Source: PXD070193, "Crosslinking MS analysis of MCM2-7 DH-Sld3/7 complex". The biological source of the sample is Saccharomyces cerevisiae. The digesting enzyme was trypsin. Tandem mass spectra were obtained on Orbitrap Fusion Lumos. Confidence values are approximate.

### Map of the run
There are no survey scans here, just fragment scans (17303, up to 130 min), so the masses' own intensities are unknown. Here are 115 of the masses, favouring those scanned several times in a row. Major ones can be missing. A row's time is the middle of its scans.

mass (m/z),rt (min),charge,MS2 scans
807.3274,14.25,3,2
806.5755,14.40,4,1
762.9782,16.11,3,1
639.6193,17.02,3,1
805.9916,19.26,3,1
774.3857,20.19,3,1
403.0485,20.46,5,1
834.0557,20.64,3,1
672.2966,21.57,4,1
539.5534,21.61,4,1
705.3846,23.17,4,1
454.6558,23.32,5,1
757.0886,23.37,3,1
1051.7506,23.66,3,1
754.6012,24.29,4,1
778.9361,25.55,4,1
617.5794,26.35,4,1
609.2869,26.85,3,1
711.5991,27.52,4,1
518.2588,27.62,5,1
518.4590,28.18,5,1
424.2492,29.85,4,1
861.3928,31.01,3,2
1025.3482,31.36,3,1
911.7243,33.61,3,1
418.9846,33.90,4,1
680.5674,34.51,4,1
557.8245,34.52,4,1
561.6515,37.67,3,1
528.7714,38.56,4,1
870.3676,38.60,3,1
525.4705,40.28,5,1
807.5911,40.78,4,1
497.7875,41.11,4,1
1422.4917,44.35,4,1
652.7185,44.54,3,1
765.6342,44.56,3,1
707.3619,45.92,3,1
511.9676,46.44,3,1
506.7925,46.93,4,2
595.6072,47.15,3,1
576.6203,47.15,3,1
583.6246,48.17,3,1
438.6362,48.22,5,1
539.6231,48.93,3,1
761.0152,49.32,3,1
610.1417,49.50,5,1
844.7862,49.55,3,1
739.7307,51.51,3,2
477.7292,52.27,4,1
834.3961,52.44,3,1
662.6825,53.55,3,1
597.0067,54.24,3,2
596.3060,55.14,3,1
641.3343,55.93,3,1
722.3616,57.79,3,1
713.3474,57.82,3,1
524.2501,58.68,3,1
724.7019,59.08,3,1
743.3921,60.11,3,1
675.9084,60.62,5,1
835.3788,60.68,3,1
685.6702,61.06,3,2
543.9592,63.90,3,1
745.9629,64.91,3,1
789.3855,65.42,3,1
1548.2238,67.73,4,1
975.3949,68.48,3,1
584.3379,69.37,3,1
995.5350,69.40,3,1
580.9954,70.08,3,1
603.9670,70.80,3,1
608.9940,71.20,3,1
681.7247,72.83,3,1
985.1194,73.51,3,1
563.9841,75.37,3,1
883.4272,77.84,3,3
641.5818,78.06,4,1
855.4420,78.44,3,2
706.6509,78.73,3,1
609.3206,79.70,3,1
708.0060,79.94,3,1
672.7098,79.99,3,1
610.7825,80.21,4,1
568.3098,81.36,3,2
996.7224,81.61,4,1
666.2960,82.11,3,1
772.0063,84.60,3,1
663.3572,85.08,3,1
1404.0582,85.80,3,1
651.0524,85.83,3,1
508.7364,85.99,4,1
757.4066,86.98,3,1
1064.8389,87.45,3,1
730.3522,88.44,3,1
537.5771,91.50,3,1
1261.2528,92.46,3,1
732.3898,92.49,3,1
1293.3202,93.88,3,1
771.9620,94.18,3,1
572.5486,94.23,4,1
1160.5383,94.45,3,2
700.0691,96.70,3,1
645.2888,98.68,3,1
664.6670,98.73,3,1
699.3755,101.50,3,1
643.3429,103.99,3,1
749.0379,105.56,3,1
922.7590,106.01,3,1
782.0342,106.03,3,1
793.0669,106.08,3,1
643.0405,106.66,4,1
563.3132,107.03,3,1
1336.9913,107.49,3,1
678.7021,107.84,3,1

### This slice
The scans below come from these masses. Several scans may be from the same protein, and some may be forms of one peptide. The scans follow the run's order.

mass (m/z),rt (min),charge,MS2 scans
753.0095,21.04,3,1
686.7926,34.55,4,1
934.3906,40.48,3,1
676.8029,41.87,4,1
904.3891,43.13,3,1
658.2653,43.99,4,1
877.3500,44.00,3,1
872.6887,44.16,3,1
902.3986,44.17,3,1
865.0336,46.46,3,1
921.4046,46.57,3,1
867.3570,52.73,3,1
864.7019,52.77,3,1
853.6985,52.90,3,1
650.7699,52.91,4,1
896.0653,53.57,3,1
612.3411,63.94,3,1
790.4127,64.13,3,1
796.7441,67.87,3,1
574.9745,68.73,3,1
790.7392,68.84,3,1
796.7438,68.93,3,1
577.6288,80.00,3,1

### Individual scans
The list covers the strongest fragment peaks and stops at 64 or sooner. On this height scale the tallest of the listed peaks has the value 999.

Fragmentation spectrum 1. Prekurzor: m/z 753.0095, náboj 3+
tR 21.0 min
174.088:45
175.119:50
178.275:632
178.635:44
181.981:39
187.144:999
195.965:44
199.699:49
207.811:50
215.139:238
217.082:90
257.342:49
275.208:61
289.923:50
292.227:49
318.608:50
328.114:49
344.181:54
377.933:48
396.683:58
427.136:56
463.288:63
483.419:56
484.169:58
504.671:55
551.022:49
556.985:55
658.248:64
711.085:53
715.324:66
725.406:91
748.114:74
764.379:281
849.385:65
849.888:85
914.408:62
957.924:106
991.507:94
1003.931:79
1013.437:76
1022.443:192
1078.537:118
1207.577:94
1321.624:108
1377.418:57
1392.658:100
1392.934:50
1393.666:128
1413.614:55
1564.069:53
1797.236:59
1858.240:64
Peaks accounted for: a2 = 187.144 | y7 = 764.379 | b2 = 215.139 | y13 iso1 = 1393.666 | y10 = 1078.537 | y12 = 1321.624 | y13 = 1392.658 | y11 = 1207.577 | y9 = 991.507 | internal ES = 217.082 | y16(2+) iso1 = 849.888 | y19-NH3(2+) = 1013.437 | y16(2+) = 849.385 | y4 = 463.288 | y2 = 275.208 | b3 = 344.181
Top candidate: TIESESSMANESNIGDESTKK
Est. probability: 99%
Protein: Minichromosome maintenance protein 5 (MCM5, P29496)

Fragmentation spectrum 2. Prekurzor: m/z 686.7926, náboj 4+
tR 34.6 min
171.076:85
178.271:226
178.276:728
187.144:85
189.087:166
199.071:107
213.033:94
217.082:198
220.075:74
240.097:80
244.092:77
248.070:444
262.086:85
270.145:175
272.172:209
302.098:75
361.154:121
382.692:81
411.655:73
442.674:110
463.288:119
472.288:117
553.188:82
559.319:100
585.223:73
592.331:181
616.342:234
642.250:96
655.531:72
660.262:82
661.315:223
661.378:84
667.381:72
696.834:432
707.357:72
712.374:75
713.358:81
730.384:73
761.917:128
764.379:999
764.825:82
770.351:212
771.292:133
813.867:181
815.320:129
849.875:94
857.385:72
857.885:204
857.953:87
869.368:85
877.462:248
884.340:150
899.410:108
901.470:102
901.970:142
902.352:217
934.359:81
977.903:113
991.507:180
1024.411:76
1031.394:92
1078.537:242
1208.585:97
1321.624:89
Against scan 1, this peptide measures about 487.13 Da heavier. The peaks in common include that scan's y4, y7, y9, y10 and y12.
Peaks accounted for: y7 = 764.379 | b2 = 248.070 | y13(2+) = 696.834 | y8 = 877.462 | y10 = 1078.537 | y12(2+) = 661.315 | b8 = 902.352 | y14(2+) = 770.351 | internal SE = 217.082 | y5 = 592.331 | y15(2+) = 813.867 | y9 = 991.507 | internal ST = 189.087 | b8-H2O = 884.340 | b7 = 815.320 | b3 = 361.154 | y4 = 463.288 | internal SE-H2O = 199.071 | b9 = 1031.394 | y12 = 1321.624 | internal ST-H2O = 171.076 | y7(2+) = 382.692 | internal NE = 244.092 | internal GDE = 302.098 | a2 = 220.075 | y16(2+) = 857.385 | y6 = 707.357
Top candidate: SC(+57.02)LSTIESESSM(+15.99)ANESNIGDESTKK with an aluminium ion in place of three protons (+23.958 Da); the site is not settled
Est. probability: 90%
Protein: Minichromosome maintenance protein 5 (MCM5, P29496)

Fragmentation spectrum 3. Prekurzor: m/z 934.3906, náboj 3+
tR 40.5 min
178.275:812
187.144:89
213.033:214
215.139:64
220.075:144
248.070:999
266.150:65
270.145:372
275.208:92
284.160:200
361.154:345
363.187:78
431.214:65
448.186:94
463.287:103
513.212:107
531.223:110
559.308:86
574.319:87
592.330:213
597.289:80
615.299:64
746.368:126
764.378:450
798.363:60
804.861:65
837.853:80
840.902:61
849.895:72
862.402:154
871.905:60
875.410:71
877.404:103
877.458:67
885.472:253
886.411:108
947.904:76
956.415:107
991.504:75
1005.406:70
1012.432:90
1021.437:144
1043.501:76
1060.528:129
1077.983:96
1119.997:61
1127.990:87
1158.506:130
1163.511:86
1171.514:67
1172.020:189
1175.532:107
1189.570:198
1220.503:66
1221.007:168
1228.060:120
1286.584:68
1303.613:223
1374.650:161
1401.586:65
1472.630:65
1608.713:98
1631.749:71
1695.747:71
Peaks accounted for: b2 = 248.070 | y7 = 764.378 | b3 = 361.154 | y12-H3PO4 = 1303.613 | y5 = 592.330 | y11-H3PO4 = 1189.570 | y22-H3PO4(2+) iso1 = 1172.020 | y22(2+) iso1 = 1221.007 | y13-H3PO4 = 1374.650 | a2 = 220.075 | y10 = 1158.506 | y10-H3PO4 = 1060.528 | y7-H2O = 746.368 | y23-H3PO4(2+) = 1228.060 | b5-H2O = 531.223 | y18-H3PO4(2+) = 956.415 | y4 = 463.287 | y15-H3PO4 = 1608.713 | b4 = 448.186 | y2 = 275.208 | internal TI-CO = 187.144 | y5-H2O = 574.319 | y9 = 991.504 | y16-H3PO4 = 1695.747 | y18(2+) = 1005.406 | y22-H3PO4(2+) = 1171.514 | y8 = 877.458 | y22(2+) = 1220.503 | y12 = 1401.586 | internal STIE = 431.214 | y13 = 1472.630 | y15-H3PO4(2+) = 804.861 | internal TI = 215.139
Top candidate: SC(+57.02)LSTIESESSM(+15.99)ANES(+79.97)NIGDESTKK picked at isotope +1
Est. probability: 99%
Protein: Minichromosome maintenance protein 5 (MCM5, P29496)

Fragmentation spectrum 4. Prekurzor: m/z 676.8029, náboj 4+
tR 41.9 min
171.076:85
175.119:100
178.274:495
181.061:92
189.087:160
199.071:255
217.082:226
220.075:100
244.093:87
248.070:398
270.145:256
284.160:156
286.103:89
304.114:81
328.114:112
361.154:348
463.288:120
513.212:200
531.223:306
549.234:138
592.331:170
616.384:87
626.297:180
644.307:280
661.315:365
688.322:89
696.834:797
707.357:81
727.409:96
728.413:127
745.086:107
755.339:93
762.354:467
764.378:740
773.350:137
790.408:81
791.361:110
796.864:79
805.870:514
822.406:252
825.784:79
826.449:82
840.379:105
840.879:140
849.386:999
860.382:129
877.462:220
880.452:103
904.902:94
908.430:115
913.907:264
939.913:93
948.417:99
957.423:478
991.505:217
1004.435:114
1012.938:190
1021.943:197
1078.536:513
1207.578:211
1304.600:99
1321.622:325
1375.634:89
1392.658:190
Against scan 1, the neutral mass is about 447.18 Da heavier. The peaks in common include that scan's y4, y7, y9, y10, y11, y12, y13 and y16(2+). Moved by the same mass: scan 1's b3 to 791.361 (b7 here).
Peaks accounted for: y16(2+) = 849.386 | y13(2+) = 696.834 | y7 = 764.378 | y15(2+) = 805.870 | y10 = 1078.536 | y18(2+) = 957.423 | y14(2+) = 762.354 | b2 = 248.070 | y12(2+) = 661.315 | b3 = 361.154 | y12 = 1321.622 | b5-H2O = 531.223 | b6-H2O = 644.307 | y17(2+) = 913.907 | internal ES-H2O = 199.071 | internal ES = 217.082 | y8 = 877.462 | y9 = 991.505 | y11 = 1207.578 | y19(2+) = 1021.943 | y13 = 1392.658 | y19-H2O(2+) = 1012.938 | y5 = 592.331 | internal ST = 189.087 | y16-NH3(2+) = 840.879 | b5 = 549.234 | b7-H2O = 773.350 | b8-H2O = 860.382 | y4 = 463.288 | b7 = 791.361 | y16-H2O(2+) = 840.379 | a2 = 220.075 | y12-NH3 = 1304.600 | y18-H2O(2+) = 948.417 | y17-H2O(2+) = 904.902 | y13-NH3 = 1375.634 | internal SES-H2O = 286.103 | y13-NH3(2+) = 688.322 | internal NE = 244.093 | internal ST-H2O = 171.076 | internal SES = 304.114 | y6 = 707.357 | y15-H2O(2+) = 796.864
Top candidate: SC(+57.02)LSTIESESSMANESNIGDESTKK
Est. probability: 99%
Protein: Minichromosome maintenance protein 5 (MCM5, P29496)

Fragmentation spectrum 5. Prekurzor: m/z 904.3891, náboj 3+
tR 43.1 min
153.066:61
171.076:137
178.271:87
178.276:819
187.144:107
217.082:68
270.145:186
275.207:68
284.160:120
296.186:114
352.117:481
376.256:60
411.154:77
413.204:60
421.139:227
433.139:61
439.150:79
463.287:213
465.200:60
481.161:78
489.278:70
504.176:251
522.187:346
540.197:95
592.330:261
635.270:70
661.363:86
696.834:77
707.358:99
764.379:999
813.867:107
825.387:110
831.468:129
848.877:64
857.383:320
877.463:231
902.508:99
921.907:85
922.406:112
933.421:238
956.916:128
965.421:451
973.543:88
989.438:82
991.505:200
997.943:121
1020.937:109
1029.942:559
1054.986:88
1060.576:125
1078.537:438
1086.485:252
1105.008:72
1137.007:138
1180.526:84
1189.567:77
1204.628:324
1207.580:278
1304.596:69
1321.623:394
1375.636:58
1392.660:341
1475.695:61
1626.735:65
Relative to scan 4, the neutral mass is about 6.96 Da heavier. Recurring here: that scan's y7, y8, y9, y10, y11, y12, y13 and y13(2+).
Peaks accounted for: y7 = 764.379 | y19(2+) = 1029.942 | b3 = 352.117 | y18(2+) = 965.421 | y10 = 1078.537 | y12 = 1321.623 | b5-H2O = 522.187 | y13 = 1392.660 | y16(2+) = 857.383 | y11 = 1207.580 | y5 = 592.330 | y20(2+) = 1086.485 | y18-CH4SO(2+) = 933.421 | y8 = 877.463 | b4-H2O = 421.139 | y4 = 463.287 | y9 = 991.505 | y21(2+) = 1137.007 | y18-NH3(2+) = 956.916 | y19-CH4SO(2+) = 997.943 | y17(2+) iso1 = 922.406 | y16-CH4SO(2+) = 825.387 | y19-H2O(2+) = 1020.937 | y15(2+) = 813.867 | y6 = 707.358 | b5 = 540.197 | y17(2+) = 921.907 | y22(2+) = 1180.526 | b4 = 439.150 | y13(2+) = 696.834 | a4 = 411.154 | y11-H2O = 1189.567 | y21-CH4SO(2+) = 1105.008 | b6-H2O = 635.270 | y12-NH3 = 1304.596 | internal ES = 217.082 | y2 = 275.207 | y15 = 1626.735 | y16-NH3(2+) = 848.877 | y14-CH4SO = 1475.695 | y3 = 376.256 | y13-NH3 = 1375.636
Top candidate: SC(+47.98)LSTIESESSM(+15.99)ANESNIGDESTKK
Est. probability: 85%
Protein: Minichromosome maintenance protein 5 (MCM5, P29496)

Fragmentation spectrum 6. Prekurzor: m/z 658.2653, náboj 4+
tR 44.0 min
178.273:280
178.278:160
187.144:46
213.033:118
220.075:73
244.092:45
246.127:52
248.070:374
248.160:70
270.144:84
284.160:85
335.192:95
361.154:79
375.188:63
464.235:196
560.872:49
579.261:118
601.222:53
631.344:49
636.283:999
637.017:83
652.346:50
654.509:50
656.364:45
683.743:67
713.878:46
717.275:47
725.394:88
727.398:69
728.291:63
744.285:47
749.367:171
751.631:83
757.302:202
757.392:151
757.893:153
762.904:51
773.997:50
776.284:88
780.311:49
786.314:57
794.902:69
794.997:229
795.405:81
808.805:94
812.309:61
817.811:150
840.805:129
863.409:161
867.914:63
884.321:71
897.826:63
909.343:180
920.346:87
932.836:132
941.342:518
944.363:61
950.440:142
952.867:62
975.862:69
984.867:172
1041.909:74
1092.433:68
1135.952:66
Compared with scan 4, this peptide measures about 74.15 Da lighter. The peaks in common include scan 4's b2 and b3. Shifted by that mass, divided by the ion's charge: that scan's y18(2+) to 920.346 (y17(2+) here), y19(2+) to 984.867 (y18(2+) here).
Peaks accounted for: y6 = 636.283 | b2 = 248.070 | y4 = 464.235 | y18(2+) = 984.867 | y7 = 749.367 | y8 = 863.409 | y9 = 950.440 | y5 = 579.261 | y3 = 335.192 | y17(2+) = 920.346 | b3 = 361.154 | a2 = 220.075 | y2 = 248.160 | y18-H2O(2+) = 975.862 | y7(2+) = 375.188 | y18-CH4SO(2+) = 952.867
Top candidate: SC(+57.02)LSTIESESSM(+15.99)ANESNIGDESTK + a calcium ion in place of two protons (+37.947 Da) (site open)
Est. probability: 90%
Protein: Minichromosome maintenance protein 5 (MCM5, P29496)

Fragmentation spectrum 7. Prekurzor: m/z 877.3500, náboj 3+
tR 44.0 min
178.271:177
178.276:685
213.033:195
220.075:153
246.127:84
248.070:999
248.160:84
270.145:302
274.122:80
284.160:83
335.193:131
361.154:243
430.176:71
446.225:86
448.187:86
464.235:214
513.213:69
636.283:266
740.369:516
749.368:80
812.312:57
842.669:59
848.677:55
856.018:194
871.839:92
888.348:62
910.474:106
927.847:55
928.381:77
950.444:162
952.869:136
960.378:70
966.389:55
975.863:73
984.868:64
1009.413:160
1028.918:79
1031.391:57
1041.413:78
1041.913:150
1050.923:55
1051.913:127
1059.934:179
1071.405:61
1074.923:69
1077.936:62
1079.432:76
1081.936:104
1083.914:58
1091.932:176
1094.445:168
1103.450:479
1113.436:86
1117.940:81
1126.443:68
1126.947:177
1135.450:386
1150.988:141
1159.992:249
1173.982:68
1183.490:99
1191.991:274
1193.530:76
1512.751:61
Same neutral mass as scan 6, in a different charge state and at about the same time. Shared peaks include scan 6's b3, y2, y3, y4, y6, y7, y9 and y18(2+).
Peaks accounted for: b2 = 248.070 | y21-CH4SO(2+) = 1103.450 | y21(2+) = 1135.450 | y22(2+) = 1191.991 | y6 = 636.283 | y22-CH4SO(2+) = 1159.992 | b3 = 361.154 | y4 = 464.235 | p-CH4SO(3+) = 856.018 | y20-CH4SO(2+) = 1059.934 | y21-NH3(2+) = 1126.947 | y20(2+) = 1091.932 | y9 = 950.444 | y19-CH4SO(2+) = 1009.413 | a2 = 220.075 | y19(2+) iso1 = 1041.913 | y18-CH4SO(2+) = 952.869 | y3 = 335.193 | b4 = 448.187 | y4-H2O = 446.225 | y2 = 248.160 | internal C(+57.02)L-CO = 246.127 | internal C(+57.02)L = 274.122 | y7 = 749.368 | y19(2+) = 1041.413 | y11 = 1193.530 | y18-H2O(2+) = 975.863 | b4-H2O = 430.176 | y21-H2O(2+) = 1126.443 | y18(2+) = 984.868
Top candidate: SC(+57.02)LSTIESESSM(+15.99)ANESNIGDESTK with a calcium ion in place of two protons (+37.947 Da) (unlocalised)
Est. probability: 90%
Protein: Minichromosome maintenance protein 5 (MCM5, P29496)

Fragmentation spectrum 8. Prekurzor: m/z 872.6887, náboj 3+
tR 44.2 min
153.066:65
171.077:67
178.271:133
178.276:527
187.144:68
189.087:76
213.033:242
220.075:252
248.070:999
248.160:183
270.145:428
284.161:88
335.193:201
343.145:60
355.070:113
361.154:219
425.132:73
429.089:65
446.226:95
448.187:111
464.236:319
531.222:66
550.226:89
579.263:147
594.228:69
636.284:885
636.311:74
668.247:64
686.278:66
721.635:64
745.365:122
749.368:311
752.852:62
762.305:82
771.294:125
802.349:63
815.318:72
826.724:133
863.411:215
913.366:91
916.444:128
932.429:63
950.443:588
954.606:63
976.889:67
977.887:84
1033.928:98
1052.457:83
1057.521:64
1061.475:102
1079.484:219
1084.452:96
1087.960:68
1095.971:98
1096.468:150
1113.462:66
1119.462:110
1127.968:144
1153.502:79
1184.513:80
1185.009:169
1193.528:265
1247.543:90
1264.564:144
Peaks accounted for: no assignments
Top candidate: none found

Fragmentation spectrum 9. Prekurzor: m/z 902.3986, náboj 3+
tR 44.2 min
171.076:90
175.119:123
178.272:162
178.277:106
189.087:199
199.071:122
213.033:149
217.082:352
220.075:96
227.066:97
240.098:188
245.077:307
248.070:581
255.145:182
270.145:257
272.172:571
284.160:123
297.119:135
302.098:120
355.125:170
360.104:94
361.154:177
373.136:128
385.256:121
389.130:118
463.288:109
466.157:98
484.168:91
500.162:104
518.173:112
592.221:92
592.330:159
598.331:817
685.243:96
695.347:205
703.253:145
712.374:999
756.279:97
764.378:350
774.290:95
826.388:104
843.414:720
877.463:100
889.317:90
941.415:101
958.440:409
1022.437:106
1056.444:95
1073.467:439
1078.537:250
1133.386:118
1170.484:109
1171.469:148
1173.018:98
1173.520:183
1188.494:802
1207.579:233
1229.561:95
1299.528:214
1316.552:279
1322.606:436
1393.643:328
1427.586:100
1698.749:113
Compared with scan 4, this peptide measures about 0.99 Da heavier. Shared peaks include that scan's b2, b3, y4, y5, y7, y8, y10 and y11. Shifted by that mass, divided by the ion's charge: that scan's y12 to 1322.606, y13 to 1393.643, y19(2+) to 1022.437.
Peaks accounted for: b2 = 248.070 | y12 = 1322.606 | y7 = 764.378 | y13 = 1393.643 | y10 = 1078.537 | y11 = 1207.579 | y22(2+) iso1 = 1173.520 | b3 = 361.154 | y5 = 592.330 | internal GDE = 302.098 | internal GDES = 389.130 | y16 = 1698.749 | y4 = 463.288 | y19(2+) = 1022.437 | y8 = 877.463 | y22(2+) = 1173.018 | a2 = 220.075 | y23(2+) = 1229.561
Top candidate: SC(+57.02)LSTIESESSMAN(+0.98)ESNIGDESTKK
Est. probability: 99%
Protein: Minichromosome maintenance protein 5 (MCM5, P29496)

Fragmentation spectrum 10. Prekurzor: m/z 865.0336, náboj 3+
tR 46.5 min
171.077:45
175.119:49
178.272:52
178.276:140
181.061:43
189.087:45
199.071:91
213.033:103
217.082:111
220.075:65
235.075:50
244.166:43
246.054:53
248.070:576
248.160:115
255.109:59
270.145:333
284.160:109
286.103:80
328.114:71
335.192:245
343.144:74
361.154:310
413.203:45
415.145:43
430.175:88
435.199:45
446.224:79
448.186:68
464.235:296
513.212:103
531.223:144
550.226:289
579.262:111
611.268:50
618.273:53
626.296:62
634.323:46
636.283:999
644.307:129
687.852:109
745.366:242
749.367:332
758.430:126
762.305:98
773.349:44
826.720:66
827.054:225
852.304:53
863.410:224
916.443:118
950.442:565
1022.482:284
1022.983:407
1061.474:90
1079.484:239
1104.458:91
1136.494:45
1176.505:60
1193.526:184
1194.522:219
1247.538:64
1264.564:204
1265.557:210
Peaks accounted for: y6 = 636.283 | b2 = 248.070 | y9 = 950.442 | y7 = 749.367 | b3 = 361.154 | y4 = 464.235 | y3 = 335.192 | y10 = 1079.484 | y8 = 863.410 | y11 iso1 = 1194.522 | y12 iso1 = 1265.557 | y12 = 1264.564 | y11 = 1193.526 | b5-H2O = 531.223 | b6-H2O = 644.307 | y2 = 248.160 | internal ES = 217.082 | y5 = 579.262 | internal ES-H2O = 199.071 | y10-H2O = 1061.474 | b4-H2O = 430.175 | y4-H2O = 446.224 | b3-H2O = 343.144 | b4 = 448.186 | a2 = 220.075 | y12-NH3 = 1247.538 | y11-NH3 = 1176.505 | y6-H2O = 618.273 | internal SM(+15.99) = 235.075 | internal ST-H2O = 171.077 | internal ST = 189.087 | b7-H2O = 773.349
Top candidate: SC(+57.02)LSTIESESSM(+15.99)ANESNIGDESTK picked at isotope +1
Est. probability: 85%
Protein: Minichromosome maintenance protein 5 (MCM5, P29496)

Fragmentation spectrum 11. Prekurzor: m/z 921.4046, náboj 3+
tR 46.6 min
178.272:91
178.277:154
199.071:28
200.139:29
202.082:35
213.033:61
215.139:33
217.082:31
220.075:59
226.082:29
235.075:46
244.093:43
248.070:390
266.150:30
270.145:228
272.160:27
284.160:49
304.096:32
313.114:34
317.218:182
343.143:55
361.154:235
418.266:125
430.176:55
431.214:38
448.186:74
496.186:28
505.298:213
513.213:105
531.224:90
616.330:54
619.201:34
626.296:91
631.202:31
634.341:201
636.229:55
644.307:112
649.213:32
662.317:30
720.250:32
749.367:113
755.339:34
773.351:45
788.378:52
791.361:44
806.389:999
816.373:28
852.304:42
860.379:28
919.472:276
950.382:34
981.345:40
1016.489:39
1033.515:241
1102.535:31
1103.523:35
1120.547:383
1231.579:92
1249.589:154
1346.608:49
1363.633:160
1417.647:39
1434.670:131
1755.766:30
Relative to scan 4, this peptide measures about 58.01 Da heavier. Recurring here: scan 4's b2, b3 and b7.
Peaks accounted for: y7 = 806.389 | b2 = 248.070 | y10 = 1120.547 | y8 = 919.472 | y9 = 1033.515 | b3 = 361.154 | y4 = 505.298 | y5 = 634.341 | y2 = 317.218 | y12 = 1363.633 | y11 = 1249.589 | y13 = 1434.670 | y3 = 418.266 | y6 = 749.367 | b6-H2O = 644.307 | y11-H2O = 1231.579 | b5-H2O = 531.224 | b4 = 448.186 | a2 = 220.075 | b3-H2O = 343.143 | b4-H2O = 430.176 | y5-H2O = 616.330 | y7-H2O = 788.378 | y12-NH3 = 1346.608 | internal SM(+15.99) = 235.075 | b7-H2O = 773.351 | b7 = 791.361 | internal NE = 244.093 | y9-NH3 = 1016.489 | y13-NH3 = 1417.647 | internal STIE = 431.214 | internal SN = 202.082 | y10-NH3 = 1103.523 | internal TI = 215.139 | internal ES = 217.082 | y10-H2O = 1102.535 | b6 = 662.317 | y16 = 1755.766 | internal NE-H2O = 226.082 | internal ES-H2O = 199.071 | b8-H2O = 860.379 | internal TK(+42.01) = 272.160
Top candidate: SC(+57.02)LSTIESESSM(+15.99)ANESNIGDESTK(+42.01)K
Est. probability: 90%
Protein: Minichromosome maintenance protein 5 (MCM5, P29496)

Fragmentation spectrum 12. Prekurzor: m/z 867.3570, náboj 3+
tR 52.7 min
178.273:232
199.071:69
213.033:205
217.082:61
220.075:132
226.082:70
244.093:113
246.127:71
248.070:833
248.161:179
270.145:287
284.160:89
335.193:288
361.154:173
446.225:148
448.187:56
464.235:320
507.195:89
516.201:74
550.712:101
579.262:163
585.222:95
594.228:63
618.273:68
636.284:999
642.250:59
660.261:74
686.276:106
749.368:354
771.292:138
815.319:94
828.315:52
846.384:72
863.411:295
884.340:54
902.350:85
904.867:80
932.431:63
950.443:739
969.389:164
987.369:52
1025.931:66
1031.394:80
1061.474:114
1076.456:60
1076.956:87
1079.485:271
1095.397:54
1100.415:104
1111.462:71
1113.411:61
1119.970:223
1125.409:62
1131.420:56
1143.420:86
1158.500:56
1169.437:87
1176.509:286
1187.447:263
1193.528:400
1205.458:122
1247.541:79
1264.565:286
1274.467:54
Relative to scan 2, this peptide measures about 144.09 Da lighter. The peaks in common include scan 2's b2, b3, b7, b8 and b9.
Peaks accounted for: y6 = 636.284 | b2 = 248.070 | y9 = 950.443 | y11 = 1193.528 | y7 = 749.368 | y4 = 464.235 | y8 = 863.411 | y3 = 335.193 | y12 = 1264.565 | y11-NH3 = 1176.509 | y10 = 1079.485 | b11-H2O = 1187.447 | y2 = 248.161 | b3 = 361.154 | y5 = 579.262 | y4-H2O = 446.225 | a2 = 220.075 | b11 = 1205.458 | y10-H2O = 1061.474 | internal NE = 244.093 | b10-H2O = 1100.415 | b7 = 815.319 | b8 = 902.350 | b9 = 1031.394 | y12-NH3 = 1247.541 | y8-NH3 = 846.384 | y21-H2O(2+) = 1111.462 | internal NE-H2O = 226.082 | internal SE-H2O = 199.071 | y6-H2O = 618.273 | y9-H2O = 932.431 | internal SE = 217.082 | b4 = 448.187 | b8-H2O = 884.340
Top candidate: SC(+57.02)LSTIESESSMANESNIGDESTK and an aluminium ion in place of three protons (+23.958 Da), position not fixed by the fragments
Est. probability: 90%
Protein: Minichromosome maintenance protein 5 (MCM5, P29496)

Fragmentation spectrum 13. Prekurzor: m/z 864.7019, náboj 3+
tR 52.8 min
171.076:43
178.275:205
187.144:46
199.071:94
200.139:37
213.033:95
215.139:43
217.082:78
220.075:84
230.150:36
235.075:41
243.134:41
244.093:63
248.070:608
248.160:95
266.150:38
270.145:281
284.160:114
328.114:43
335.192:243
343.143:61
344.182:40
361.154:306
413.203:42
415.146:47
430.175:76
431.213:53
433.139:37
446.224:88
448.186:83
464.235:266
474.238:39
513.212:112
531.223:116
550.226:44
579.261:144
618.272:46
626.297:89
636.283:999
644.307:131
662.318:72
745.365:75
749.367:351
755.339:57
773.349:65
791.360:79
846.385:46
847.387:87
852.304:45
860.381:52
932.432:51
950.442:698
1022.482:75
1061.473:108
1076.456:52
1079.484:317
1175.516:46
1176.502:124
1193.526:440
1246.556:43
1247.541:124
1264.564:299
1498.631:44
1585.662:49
Against scan 7, the neutral mass is about 37.94 Da lighter. The peaks in common include scan 7's b4, y2, y3, y4, y6, y7, y9 and y11.
Peaks accounted for: y6 = 636.283 | y9 = 950.442 | b2 = 248.070 | y11 = 1193.526 | y7 = 749.367 | y10 = 1079.484 | b3 = 361.154 | y12 = 1264.564 | y4 = 464.235 | y3 = 335.192 | y5 = 579.261 | b6-H2O = 644.307 | y12-NH3 = 1247.541 | y11-NH3 = 1176.502 | b5-H2O = 531.223 | y10-H2O = 1061.473 | y2 = 248.160 | internal ES-H2O = 199.071 | y4-H2O = 446.224 | a2 = 220.075 | b4 = 448.186 | b7 = 791.360 | internal ES = 217.082 | b4-H2O = 430.175 | b6 = 662.318 | b7-H2O = 773.349 | internal NE = 244.093 | b3-H2O = 343.143 | internal STIE = 431.213 | b8-H2O = 860.381 | b10-H2O = 1076.456 | y9-H2O = 932.432 | y15 = 1585.662 | y6-H2O = 618.272 | y8-NH3 = 846.385 | internal TI-CO = 187.144 | y11-H2O = 1175.516 | y14 = 1498.631 | internal TI = 215.139 | y12-H2O = 1246.556 | internal IE = 243.134 | internal SM(+15.99) = 235.075 | internal TIE = 344.182 | y2-H2O = 230.150
Top candidate: SC(+57.02)LSTIESESSM(+15.99)ANESNIGDESTK
Est. probability: 99%
Protein: Minichromosome maintenance protein 5 (MCM5, P29496)

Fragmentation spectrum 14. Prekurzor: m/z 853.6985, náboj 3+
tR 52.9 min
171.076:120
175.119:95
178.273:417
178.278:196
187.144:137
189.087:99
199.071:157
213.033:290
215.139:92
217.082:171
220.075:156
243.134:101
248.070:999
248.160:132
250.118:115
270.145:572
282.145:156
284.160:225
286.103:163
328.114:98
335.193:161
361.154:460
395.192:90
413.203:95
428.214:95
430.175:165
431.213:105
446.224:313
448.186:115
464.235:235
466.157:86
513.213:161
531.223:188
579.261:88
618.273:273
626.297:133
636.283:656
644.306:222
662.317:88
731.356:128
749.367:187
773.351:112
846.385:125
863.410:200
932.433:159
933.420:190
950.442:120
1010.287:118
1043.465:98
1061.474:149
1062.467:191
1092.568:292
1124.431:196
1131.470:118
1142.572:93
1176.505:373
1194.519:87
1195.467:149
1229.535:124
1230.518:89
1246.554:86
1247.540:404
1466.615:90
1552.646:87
Peaks accounted for: no assignments
Top candidate: no reliable match

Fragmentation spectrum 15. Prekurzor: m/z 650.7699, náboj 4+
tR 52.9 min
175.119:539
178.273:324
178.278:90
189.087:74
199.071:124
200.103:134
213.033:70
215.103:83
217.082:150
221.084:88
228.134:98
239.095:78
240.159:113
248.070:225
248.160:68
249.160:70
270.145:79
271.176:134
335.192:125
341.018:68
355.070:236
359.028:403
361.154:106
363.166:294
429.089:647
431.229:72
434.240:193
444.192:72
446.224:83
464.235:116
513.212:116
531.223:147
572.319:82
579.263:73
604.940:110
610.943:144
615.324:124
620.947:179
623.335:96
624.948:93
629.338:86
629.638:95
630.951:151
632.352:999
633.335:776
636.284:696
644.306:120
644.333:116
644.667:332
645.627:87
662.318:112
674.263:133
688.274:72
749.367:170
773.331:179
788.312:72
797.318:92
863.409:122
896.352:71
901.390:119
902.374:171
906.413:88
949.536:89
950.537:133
Peaks accounted for: y6 = 636.284 | b2 = 248.070 | y7 = 749.367 | b5-H2O = 531.223 | y3 = 335.192 | y8 = 863.409 | b6-H2O = 644.306 | y4 = 464.235 | b6 = 662.318 | b3 = 361.154 | y15(2+) = 797.318 | y4-H2O = 446.224 | y5 = 579.263 | y15-H2O(2+) = 788.312 | y17-H2O(2+) = 896.352 | y2 = 248.160
Top candidate: SC(+57.02)LSTIESESSMANESNIGDESTK + an aluminium ion in place of three protons (+23.958 Da) (site open)
Est. probability: 40%
Protein: Minichromosome maintenance protein 5 (MCM5, P29496), if the peptide is right

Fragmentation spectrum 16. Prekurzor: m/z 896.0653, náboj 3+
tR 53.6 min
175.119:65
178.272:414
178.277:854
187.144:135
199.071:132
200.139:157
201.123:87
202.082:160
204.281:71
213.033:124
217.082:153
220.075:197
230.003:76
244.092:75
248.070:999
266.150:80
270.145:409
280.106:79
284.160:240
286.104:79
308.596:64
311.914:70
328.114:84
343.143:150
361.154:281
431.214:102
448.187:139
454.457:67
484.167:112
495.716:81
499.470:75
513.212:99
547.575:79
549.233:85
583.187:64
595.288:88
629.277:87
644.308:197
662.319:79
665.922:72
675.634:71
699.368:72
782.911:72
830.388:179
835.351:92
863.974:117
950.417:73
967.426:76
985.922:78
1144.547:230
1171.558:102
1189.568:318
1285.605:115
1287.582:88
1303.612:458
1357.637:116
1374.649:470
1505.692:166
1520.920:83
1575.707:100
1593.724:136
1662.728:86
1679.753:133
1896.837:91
Peaks accounted for: b2 = 248.070 | y13 = 1374.649 | y12 = 1303.612 | y11 = 1189.568 | b3 = 361.154 | a2 = 220.075 | b6-H2O = 644.308 | y14 = 1505.692 | internal SN = 202.082 | internal ES = 217.082 | b3-H2O = 343.143 | b4 = 448.187 | y16 = 1679.753 | internal ES-H2O = 199.071 | y12-H2O = 1285.605 | internal STIE = 431.214 | y11-H2O = 1171.558 | y15-NH3 = 1575.707 | y11(2+) = 595.288 | internal LS = 201.123 | y16-NH3 = 1662.728 | b5 = 549.233 | b6 = 662.319 | internal NE = 244.092
Top candidate: SC(+57.02)LSTIESESSMANESNIGDEST(-18.01)KK
Est. probability: 10%
Other possibilities: SC(+57.02)LSTIESESSMANESNIGD(-18.01)ESTKK (confidence 10%); SC(+57.02)LSTIESESSMANES(-18.01)NIGDESTKK (confidence 5%); SC(+57.02)LSTIESESSMANE(-18.01)SNIGDESTKK (confidence 5%)
The peaks do not settle the modification site.
Protein: Minichromosome maintenance protein 5 (MCM5, P29496), if the peptide is right

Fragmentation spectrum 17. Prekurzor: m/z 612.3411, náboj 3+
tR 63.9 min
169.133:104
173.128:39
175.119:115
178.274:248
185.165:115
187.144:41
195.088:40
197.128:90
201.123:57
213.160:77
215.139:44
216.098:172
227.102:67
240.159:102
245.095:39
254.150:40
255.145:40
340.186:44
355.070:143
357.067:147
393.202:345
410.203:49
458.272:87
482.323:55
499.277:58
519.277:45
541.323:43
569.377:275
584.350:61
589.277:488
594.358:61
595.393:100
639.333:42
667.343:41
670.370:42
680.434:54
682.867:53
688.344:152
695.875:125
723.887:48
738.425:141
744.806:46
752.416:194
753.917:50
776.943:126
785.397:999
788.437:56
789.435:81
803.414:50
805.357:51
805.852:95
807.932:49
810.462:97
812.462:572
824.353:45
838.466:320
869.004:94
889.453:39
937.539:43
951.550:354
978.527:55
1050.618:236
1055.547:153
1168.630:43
Peaks accounted for: y7 = 785.397 | y5 = 589.277 | b8 = 951.550 | y7(2+) = 393.202 | b7 = 838.466 | b9 = 1050.618 | y6 = 688.344 | y1 = 175.119 | b5-H2O = 594.358 | y9(2+) = 499.277 | internal EIP = 340.186 | internal PVG = 254.150 | y2-NH3 = 255.145
Top candidate: KLQEIPELVPVGEMPR
Est. probability: 90%
Protein: Minichromosome maintenance protein 5 (MCM5, P29496)

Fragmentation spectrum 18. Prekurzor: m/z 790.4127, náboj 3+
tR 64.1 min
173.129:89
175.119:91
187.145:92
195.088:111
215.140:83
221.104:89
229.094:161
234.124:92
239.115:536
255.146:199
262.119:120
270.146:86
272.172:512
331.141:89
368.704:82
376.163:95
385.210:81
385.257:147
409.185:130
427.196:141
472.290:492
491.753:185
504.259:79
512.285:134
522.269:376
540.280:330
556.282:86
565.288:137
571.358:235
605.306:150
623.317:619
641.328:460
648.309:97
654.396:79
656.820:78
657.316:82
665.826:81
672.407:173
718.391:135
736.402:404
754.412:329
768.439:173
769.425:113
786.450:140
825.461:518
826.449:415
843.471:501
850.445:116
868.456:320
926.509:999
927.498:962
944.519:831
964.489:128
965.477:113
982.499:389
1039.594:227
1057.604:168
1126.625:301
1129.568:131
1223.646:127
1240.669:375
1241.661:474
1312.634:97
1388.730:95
Peaks accounted for: no assignments
Top candidate: no confident match

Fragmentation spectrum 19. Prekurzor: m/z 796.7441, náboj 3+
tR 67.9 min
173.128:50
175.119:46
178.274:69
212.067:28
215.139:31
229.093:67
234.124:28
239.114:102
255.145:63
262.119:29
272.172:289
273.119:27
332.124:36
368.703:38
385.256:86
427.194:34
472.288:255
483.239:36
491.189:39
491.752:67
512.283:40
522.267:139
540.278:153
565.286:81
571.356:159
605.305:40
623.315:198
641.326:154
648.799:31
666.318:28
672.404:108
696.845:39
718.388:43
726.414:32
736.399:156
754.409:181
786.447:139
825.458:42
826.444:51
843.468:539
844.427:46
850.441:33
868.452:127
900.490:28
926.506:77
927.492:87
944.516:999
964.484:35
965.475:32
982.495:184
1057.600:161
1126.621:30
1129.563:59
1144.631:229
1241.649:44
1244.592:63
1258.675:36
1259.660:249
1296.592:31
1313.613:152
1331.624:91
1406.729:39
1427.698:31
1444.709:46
Peaks accounted for: y9 = 944.516 | y8 = 843.468 | y2 = 272.172 | y4 = 472.288 | y12 = 1259.660 | y11 = 1144.631 | b6-H2O = 623.315 | b9 = 982.495 | b7 = 754.409 | y10 = 1057.600 | y5 = 571.356 | b7-H2O = 736.399 | b6 = 641.326 | b5 = 540.278 | b12-H2O = 1313.613 | b5-H2O = 522.267 | y7 = 786.447 | b8 = 868.452 | y6 = 672.404 | b2 = 239.114 | b12 = 1331.624 | y9-NH3 = 927.492 | y3 = 385.256 | b10(2+) = 565.286 | y9-H2O = 926.506 | internal NN = 229.093 | b9(2+) = 491.752 | b11 = 1244.592 | y2-NH3 = 255.145 | b10 = 1129.563 | y8-NH3 = 826.444 | y1 = 175.119 | b13 = 1444.709 | y12-H2O = 1241.649 | y8-H2O = 825.458 | a5 = 512.283 | y13 = 1406.729 | internal NNFN(+0.98) = 491.189 | b7-H2O(2+) = 368.703 | b9-NH3(2+) = 483.239 | b9-H2O = 964.484 | b4 = 427.194 | b8-H2O = 850.441 | a7 = 726.414 | b9-NH3 = 965.475 | internal IT = 215.139 | y11-H2O = 1126.621 | internal NF = 262.119 | internal NF-CO = 234.124 | b12(2+) = 666.318 | internal TGN = 273.119
Top candidate: HTTSITINNFN(+0.98)SITGNTVSLPR
Est. probability: 99%
Protein: Minichromosome maintenance protein 5 (MCM5, P29496)

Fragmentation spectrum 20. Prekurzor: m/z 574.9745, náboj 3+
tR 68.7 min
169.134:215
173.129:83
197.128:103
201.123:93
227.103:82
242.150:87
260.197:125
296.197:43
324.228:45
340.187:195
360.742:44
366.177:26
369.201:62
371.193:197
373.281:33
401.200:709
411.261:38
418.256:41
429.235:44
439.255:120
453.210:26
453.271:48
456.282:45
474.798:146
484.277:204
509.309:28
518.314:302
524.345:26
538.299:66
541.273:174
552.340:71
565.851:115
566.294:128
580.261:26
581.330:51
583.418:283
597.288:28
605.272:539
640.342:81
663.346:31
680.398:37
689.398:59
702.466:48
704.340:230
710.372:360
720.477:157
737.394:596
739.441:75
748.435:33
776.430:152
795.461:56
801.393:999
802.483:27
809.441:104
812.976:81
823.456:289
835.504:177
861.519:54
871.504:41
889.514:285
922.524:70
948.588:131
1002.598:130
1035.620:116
Peaks accounted for: y7 = 801.393 | y7(2+) = 401.200 | y7-CH4SO = 737.394 | y5 = 605.272 | b6 = 710.372 | b7 = 823.456 | y6 = 704.340 | internal VP-CO = 169.134 | b4 = 484.277 | b3 = 371.193 | internal EIP = 340.187 | y5-CH4SO = 541.273 | internal PELV = 439.255 | internal VP = 197.128 | b2 = 242.150 | internal PE = 227.103 | y6-CH4SO = 640.342 | b8 = 922.524 | y7-CH4SO(2+) = 369.201 | a7 = 795.461 | b5 = 581.330 | internal IPEL = 453.271 | a4 = 456.282 | internal VPV = 296.197
Top candidate: LQEIPELVPVGEM(+15.99)PR
Est. probability: 99%
Protein: Minichromosome maintenance protein 5 (MCM5, P29496)

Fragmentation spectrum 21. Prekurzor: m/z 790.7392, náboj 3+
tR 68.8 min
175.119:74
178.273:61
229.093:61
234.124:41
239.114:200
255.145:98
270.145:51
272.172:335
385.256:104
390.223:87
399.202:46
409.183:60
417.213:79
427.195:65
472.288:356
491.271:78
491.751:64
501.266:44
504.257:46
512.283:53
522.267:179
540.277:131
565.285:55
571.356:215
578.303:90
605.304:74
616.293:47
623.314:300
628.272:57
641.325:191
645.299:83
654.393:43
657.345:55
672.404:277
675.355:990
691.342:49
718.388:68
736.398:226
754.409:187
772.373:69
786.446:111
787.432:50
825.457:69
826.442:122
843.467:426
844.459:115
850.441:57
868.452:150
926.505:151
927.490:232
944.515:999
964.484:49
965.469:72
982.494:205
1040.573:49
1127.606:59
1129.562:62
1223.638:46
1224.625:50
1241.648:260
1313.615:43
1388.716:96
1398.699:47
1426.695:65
Peaks accounted for: y9 = 944.515 | y8 = 843.467 | y4 = 472.288 | y2 = 272.172 | b6-H2O = 623.314 | y6 = 672.404 | y12 = 1241.648 | y9-NH3 = 927.490 | b7-H2O = 736.398 | y5 = 571.356 | b9 = 982.494 | b2 = 239.114 | b6 = 641.325 | b7 = 754.409 | b5-H2O = 522.267 | y9-H2O = 926.505 | b8 = 868.452 | b5 = 540.277 | y8-NH3 = 826.442 | y7 = 786.446 | y3 = 385.256 | y2-NH3 = 255.145 | y13 = 1388.716 | y1 = 175.119 | b9-NH3 = 965.469 | y8-H2O = 825.457 | b4 = 427.195 | b13 = 1426.695 | b9(2+) = 491.751 | b10 = 1129.562 | internal NN = 229.093 | b4-H2O = 409.183 | y11-NH3 = 1127.606 | b8-H2O = 850.441 | b10(2+) = 565.285 | a5 = 512.283 | y12-NH3 = 1224.625 | b9-H2O = 964.484 | y10-NH3 = 1040.573 | a13 = 1398.699 | y12-H2O = 1223.638 | b12 = 1313.615 | y6-H2O = 654.393
Top candidate: HTTSITINNFN(-17.03)SITGNTVSLPR
Est. probability: 40%
Protein: Minichromosome maintenance protein 5 (MCM5, P29496), if the peptide is right

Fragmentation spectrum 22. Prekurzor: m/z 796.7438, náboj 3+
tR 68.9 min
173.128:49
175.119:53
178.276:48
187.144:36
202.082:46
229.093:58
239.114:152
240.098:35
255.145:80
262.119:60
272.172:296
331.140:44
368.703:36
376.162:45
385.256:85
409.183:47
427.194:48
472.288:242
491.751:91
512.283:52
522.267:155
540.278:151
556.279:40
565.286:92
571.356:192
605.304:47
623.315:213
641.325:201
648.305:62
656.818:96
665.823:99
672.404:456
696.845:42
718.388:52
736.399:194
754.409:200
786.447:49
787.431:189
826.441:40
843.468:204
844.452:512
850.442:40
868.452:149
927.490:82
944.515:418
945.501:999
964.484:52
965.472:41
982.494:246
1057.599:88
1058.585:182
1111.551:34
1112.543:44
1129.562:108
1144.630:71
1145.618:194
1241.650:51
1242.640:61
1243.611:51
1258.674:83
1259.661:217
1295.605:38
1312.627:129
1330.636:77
The same precursor as scan 19. A modification may sit on another residue here, which would move the fragments between the two sites. Shared peaks include scan 19's b10(2+), y1, y2, y3, y4, y5, y6 and y12.
Peaks accounted for: y9 = 945.501 | y8 = 844.452 | y6 = 672.404 | y2 = 272.172 | b9 = 982.494 | y4 = 472.288 | y12 = 1259.661 | b6-H2O = 623.315 | b6 = 641.325 | b7 = 754.409 | b7-H2O = 736.399 | y11 = 1145.618 | y5 = 571.356 | y7 = 787.431 | y10 = 1058.585 | b5-H2O = 522.267 | b2 = 239.114 | b5 = 540.278 | b8 = 868.452 | b12-H2O = 1312.627 | b10 = 1129.562 | b12(2+) = 665.823 | b12-H2O(2+) = 656.818 | b10(2+) = 565.286 | b9(2+) = 491.751 | y3 = 385.256 | y9-H2O = 927.490 | y2-NH3 = 255.145 | b12 = 1330.636 | y12-NH3 = 1242.640 | internal NF = 262.119 | internal NN = 229.093 | y1 = 175.119 | b9-H2O = 964.484 | a5 = 512.283 | b11 = 1243.611 | y12-H2O = 1241.650 | b4 = 427.194 | b4-H2O = 409.183 | internal NS = 202.082 | internal NNF = 376.162 | b10-NH3 = 1112.543 | b9-NH3 = 965.472 | y8-H2O = 826.441 | b10-H2O(2+) = 556.279 | b8-H2O = 850.442 | b7-H2O(2+) = 368.703 | b10-H2O = 1111.551
Top candidate: HTTSITINNFNSITGN(+0.98)TVSLPR
Est. probability: 98%
Protein: Minichromosome maintenance protein 5 (MCM5, P29496)

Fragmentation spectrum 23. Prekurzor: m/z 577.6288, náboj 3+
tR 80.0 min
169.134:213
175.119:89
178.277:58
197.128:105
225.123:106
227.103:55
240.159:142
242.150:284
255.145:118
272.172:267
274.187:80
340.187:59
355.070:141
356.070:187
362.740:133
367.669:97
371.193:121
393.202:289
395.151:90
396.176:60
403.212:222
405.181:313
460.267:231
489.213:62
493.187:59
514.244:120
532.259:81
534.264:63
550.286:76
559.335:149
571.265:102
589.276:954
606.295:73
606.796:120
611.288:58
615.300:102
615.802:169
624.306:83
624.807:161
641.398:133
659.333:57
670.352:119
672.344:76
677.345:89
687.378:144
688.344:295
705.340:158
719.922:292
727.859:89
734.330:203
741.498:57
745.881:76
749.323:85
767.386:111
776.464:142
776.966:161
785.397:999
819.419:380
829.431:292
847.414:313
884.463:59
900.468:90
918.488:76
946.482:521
Relative to scan 17, this peptide measures about 104.14 Da lighter. Recurring here: scan 17's y1, y5, y6, y7 and y7(2+). Moved by the same mass: scan 17's b7 to 734.330 (b6 here), b8 to 847.414 (b7 here), b9 to 946.482 (b8 here).
Peaks accounted for: y7 = 785.397 | y5 = 589.276 | b8 = 946.482 | a7 = 819.419 | b7 = 847.414 | y6 = 688.344 | y7(2+) = 393.202 | b2 = 242.150 | y2 = 272.172 | y3 = 403.212 | internal VP-CO = 169.134 | b6 = 734.330 | b3 = 371.193 | y4-H2O = 514.244 | y2-NH3 = 255.145 | y7-H2O = 767.386 | b2-NH3 = 225.123 | internal VP = 197.128 | y11-H2O(2+) = 615.300 | y5-H2O = 571.265 | y1 = 175.119 | y11(2+) = 624.306 | y4 = 532.259 | a8 = 918.488 | internal EIP = 340.187 | internal EIPE(+23.96) = 493.187 | y8 = 884.463 | internal PVGEMP = 611.288 | internal PE(+23.96)LVPV = 659.333
Top candidate: LQEIPELVPVGEMPR with an aluminium ion in place of three protons (+23.958 Da) (unlocalised)
Est. probability: 90%
Protein: Minichromosome maintenance protein 5 (MCM5, P29496)

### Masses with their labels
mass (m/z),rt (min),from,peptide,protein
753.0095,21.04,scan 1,TIESESSMANESNIGDESTKK,MCM5
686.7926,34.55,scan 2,SC(+57.02)LSTIESESSM(+15.99)ANESNIGDESTKK with an aluminium ion in place of three protons (+23.958 Da); the site is not settled,MCM5
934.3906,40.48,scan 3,SC(+57.02)LSTIESESSM(+15.99)ANES(+79.97)NIGDESTKK picked at isotope +1,MCM5
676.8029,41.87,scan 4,SC(+57.02)LSTIESESSMANESNIGDESTKK,MCM5
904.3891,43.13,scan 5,SC(+47.98)LSTIESESSM(+15.99)ANESNIGDESTKK,MCM5
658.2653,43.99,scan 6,"SC(+57.02)LSTIESESSM(+15.99)ANESNIGDESTK plus a calcium ion in place of two protons (+37.947 Da), site not determined",MCM5
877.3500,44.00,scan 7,SC(+57.02)LSTIESESSM(+15.99)ANESNIGDESTK with a calcium ion in place of two protons (+37.947 Da) (unlocalised),MCM5
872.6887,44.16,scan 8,unlabelled,-
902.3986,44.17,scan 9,SC(+57.02)LSTIESESSMAN(+0.98)ESNIGDESTKK,MCM5
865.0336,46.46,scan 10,SC(+57.02)LSTIESESSM(+15.99)ANESNIGDESTK picked at isotope +1,MCM5
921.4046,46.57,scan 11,SC(+57.02)LSTIESESSM(+15.99)ANESNIGDESTK(+42.01)K,MCM5
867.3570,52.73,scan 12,SC(+57.02)LSTIESESSMANESNIGDESTK with an aluminium ion in place of three protons (+23.958 Da) (unlocalised),MCM5
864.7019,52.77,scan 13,SC(+57.02)LSTIESESSM(+15.99)ANESNIGDESTK,MCM5
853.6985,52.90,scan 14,unlabelled,-
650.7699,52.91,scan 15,"SC(+57.02)LSTIESESSMANESNIGDESTK plus an aluminium ion in place of three protons (+23.958 Da), site not determined (only a guess)","MCM5, if the peptide is right"
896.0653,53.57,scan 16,SC(+57.02)LSTIESESSMANESNIGDEST(-18.01)KK (only a guess),"MCM5, if the peptide is right"
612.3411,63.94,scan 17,KLQEIPELVPVGEMPR,MCM5
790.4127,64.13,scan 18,unlabelled,-
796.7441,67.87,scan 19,HTTSITINNFN(+0.98)SITGNTVSLPR,MCM5
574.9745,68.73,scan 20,LQEIPELVPVGEM(+15.99)PR,MCM5
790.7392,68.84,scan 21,HTTSITINNFN(-17.03)SITGNTVSLPR (only a guess),"MCM5, if the peptide is right"
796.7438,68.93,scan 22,HTTSITINNFNSITGN(+0.98)TVSLPR,MCM5
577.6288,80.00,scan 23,"LQEIPELVPVGEMPR plus an aluminium ion in place of three protons (+23.958 Da), site not determined",MCM5

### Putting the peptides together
- Scans 1, 2, 3, 4, 5, 6, 7, 9, 10, 11, 12, 13, 17, 19, 20, 22 and 23: 6 peptides of Minichromosome maintenance protein 5 (MCM5, P29496). These scans cover residues 188-234 and 257-272 of its 775 residues. Scans 15, 16 and 21 may belong here too.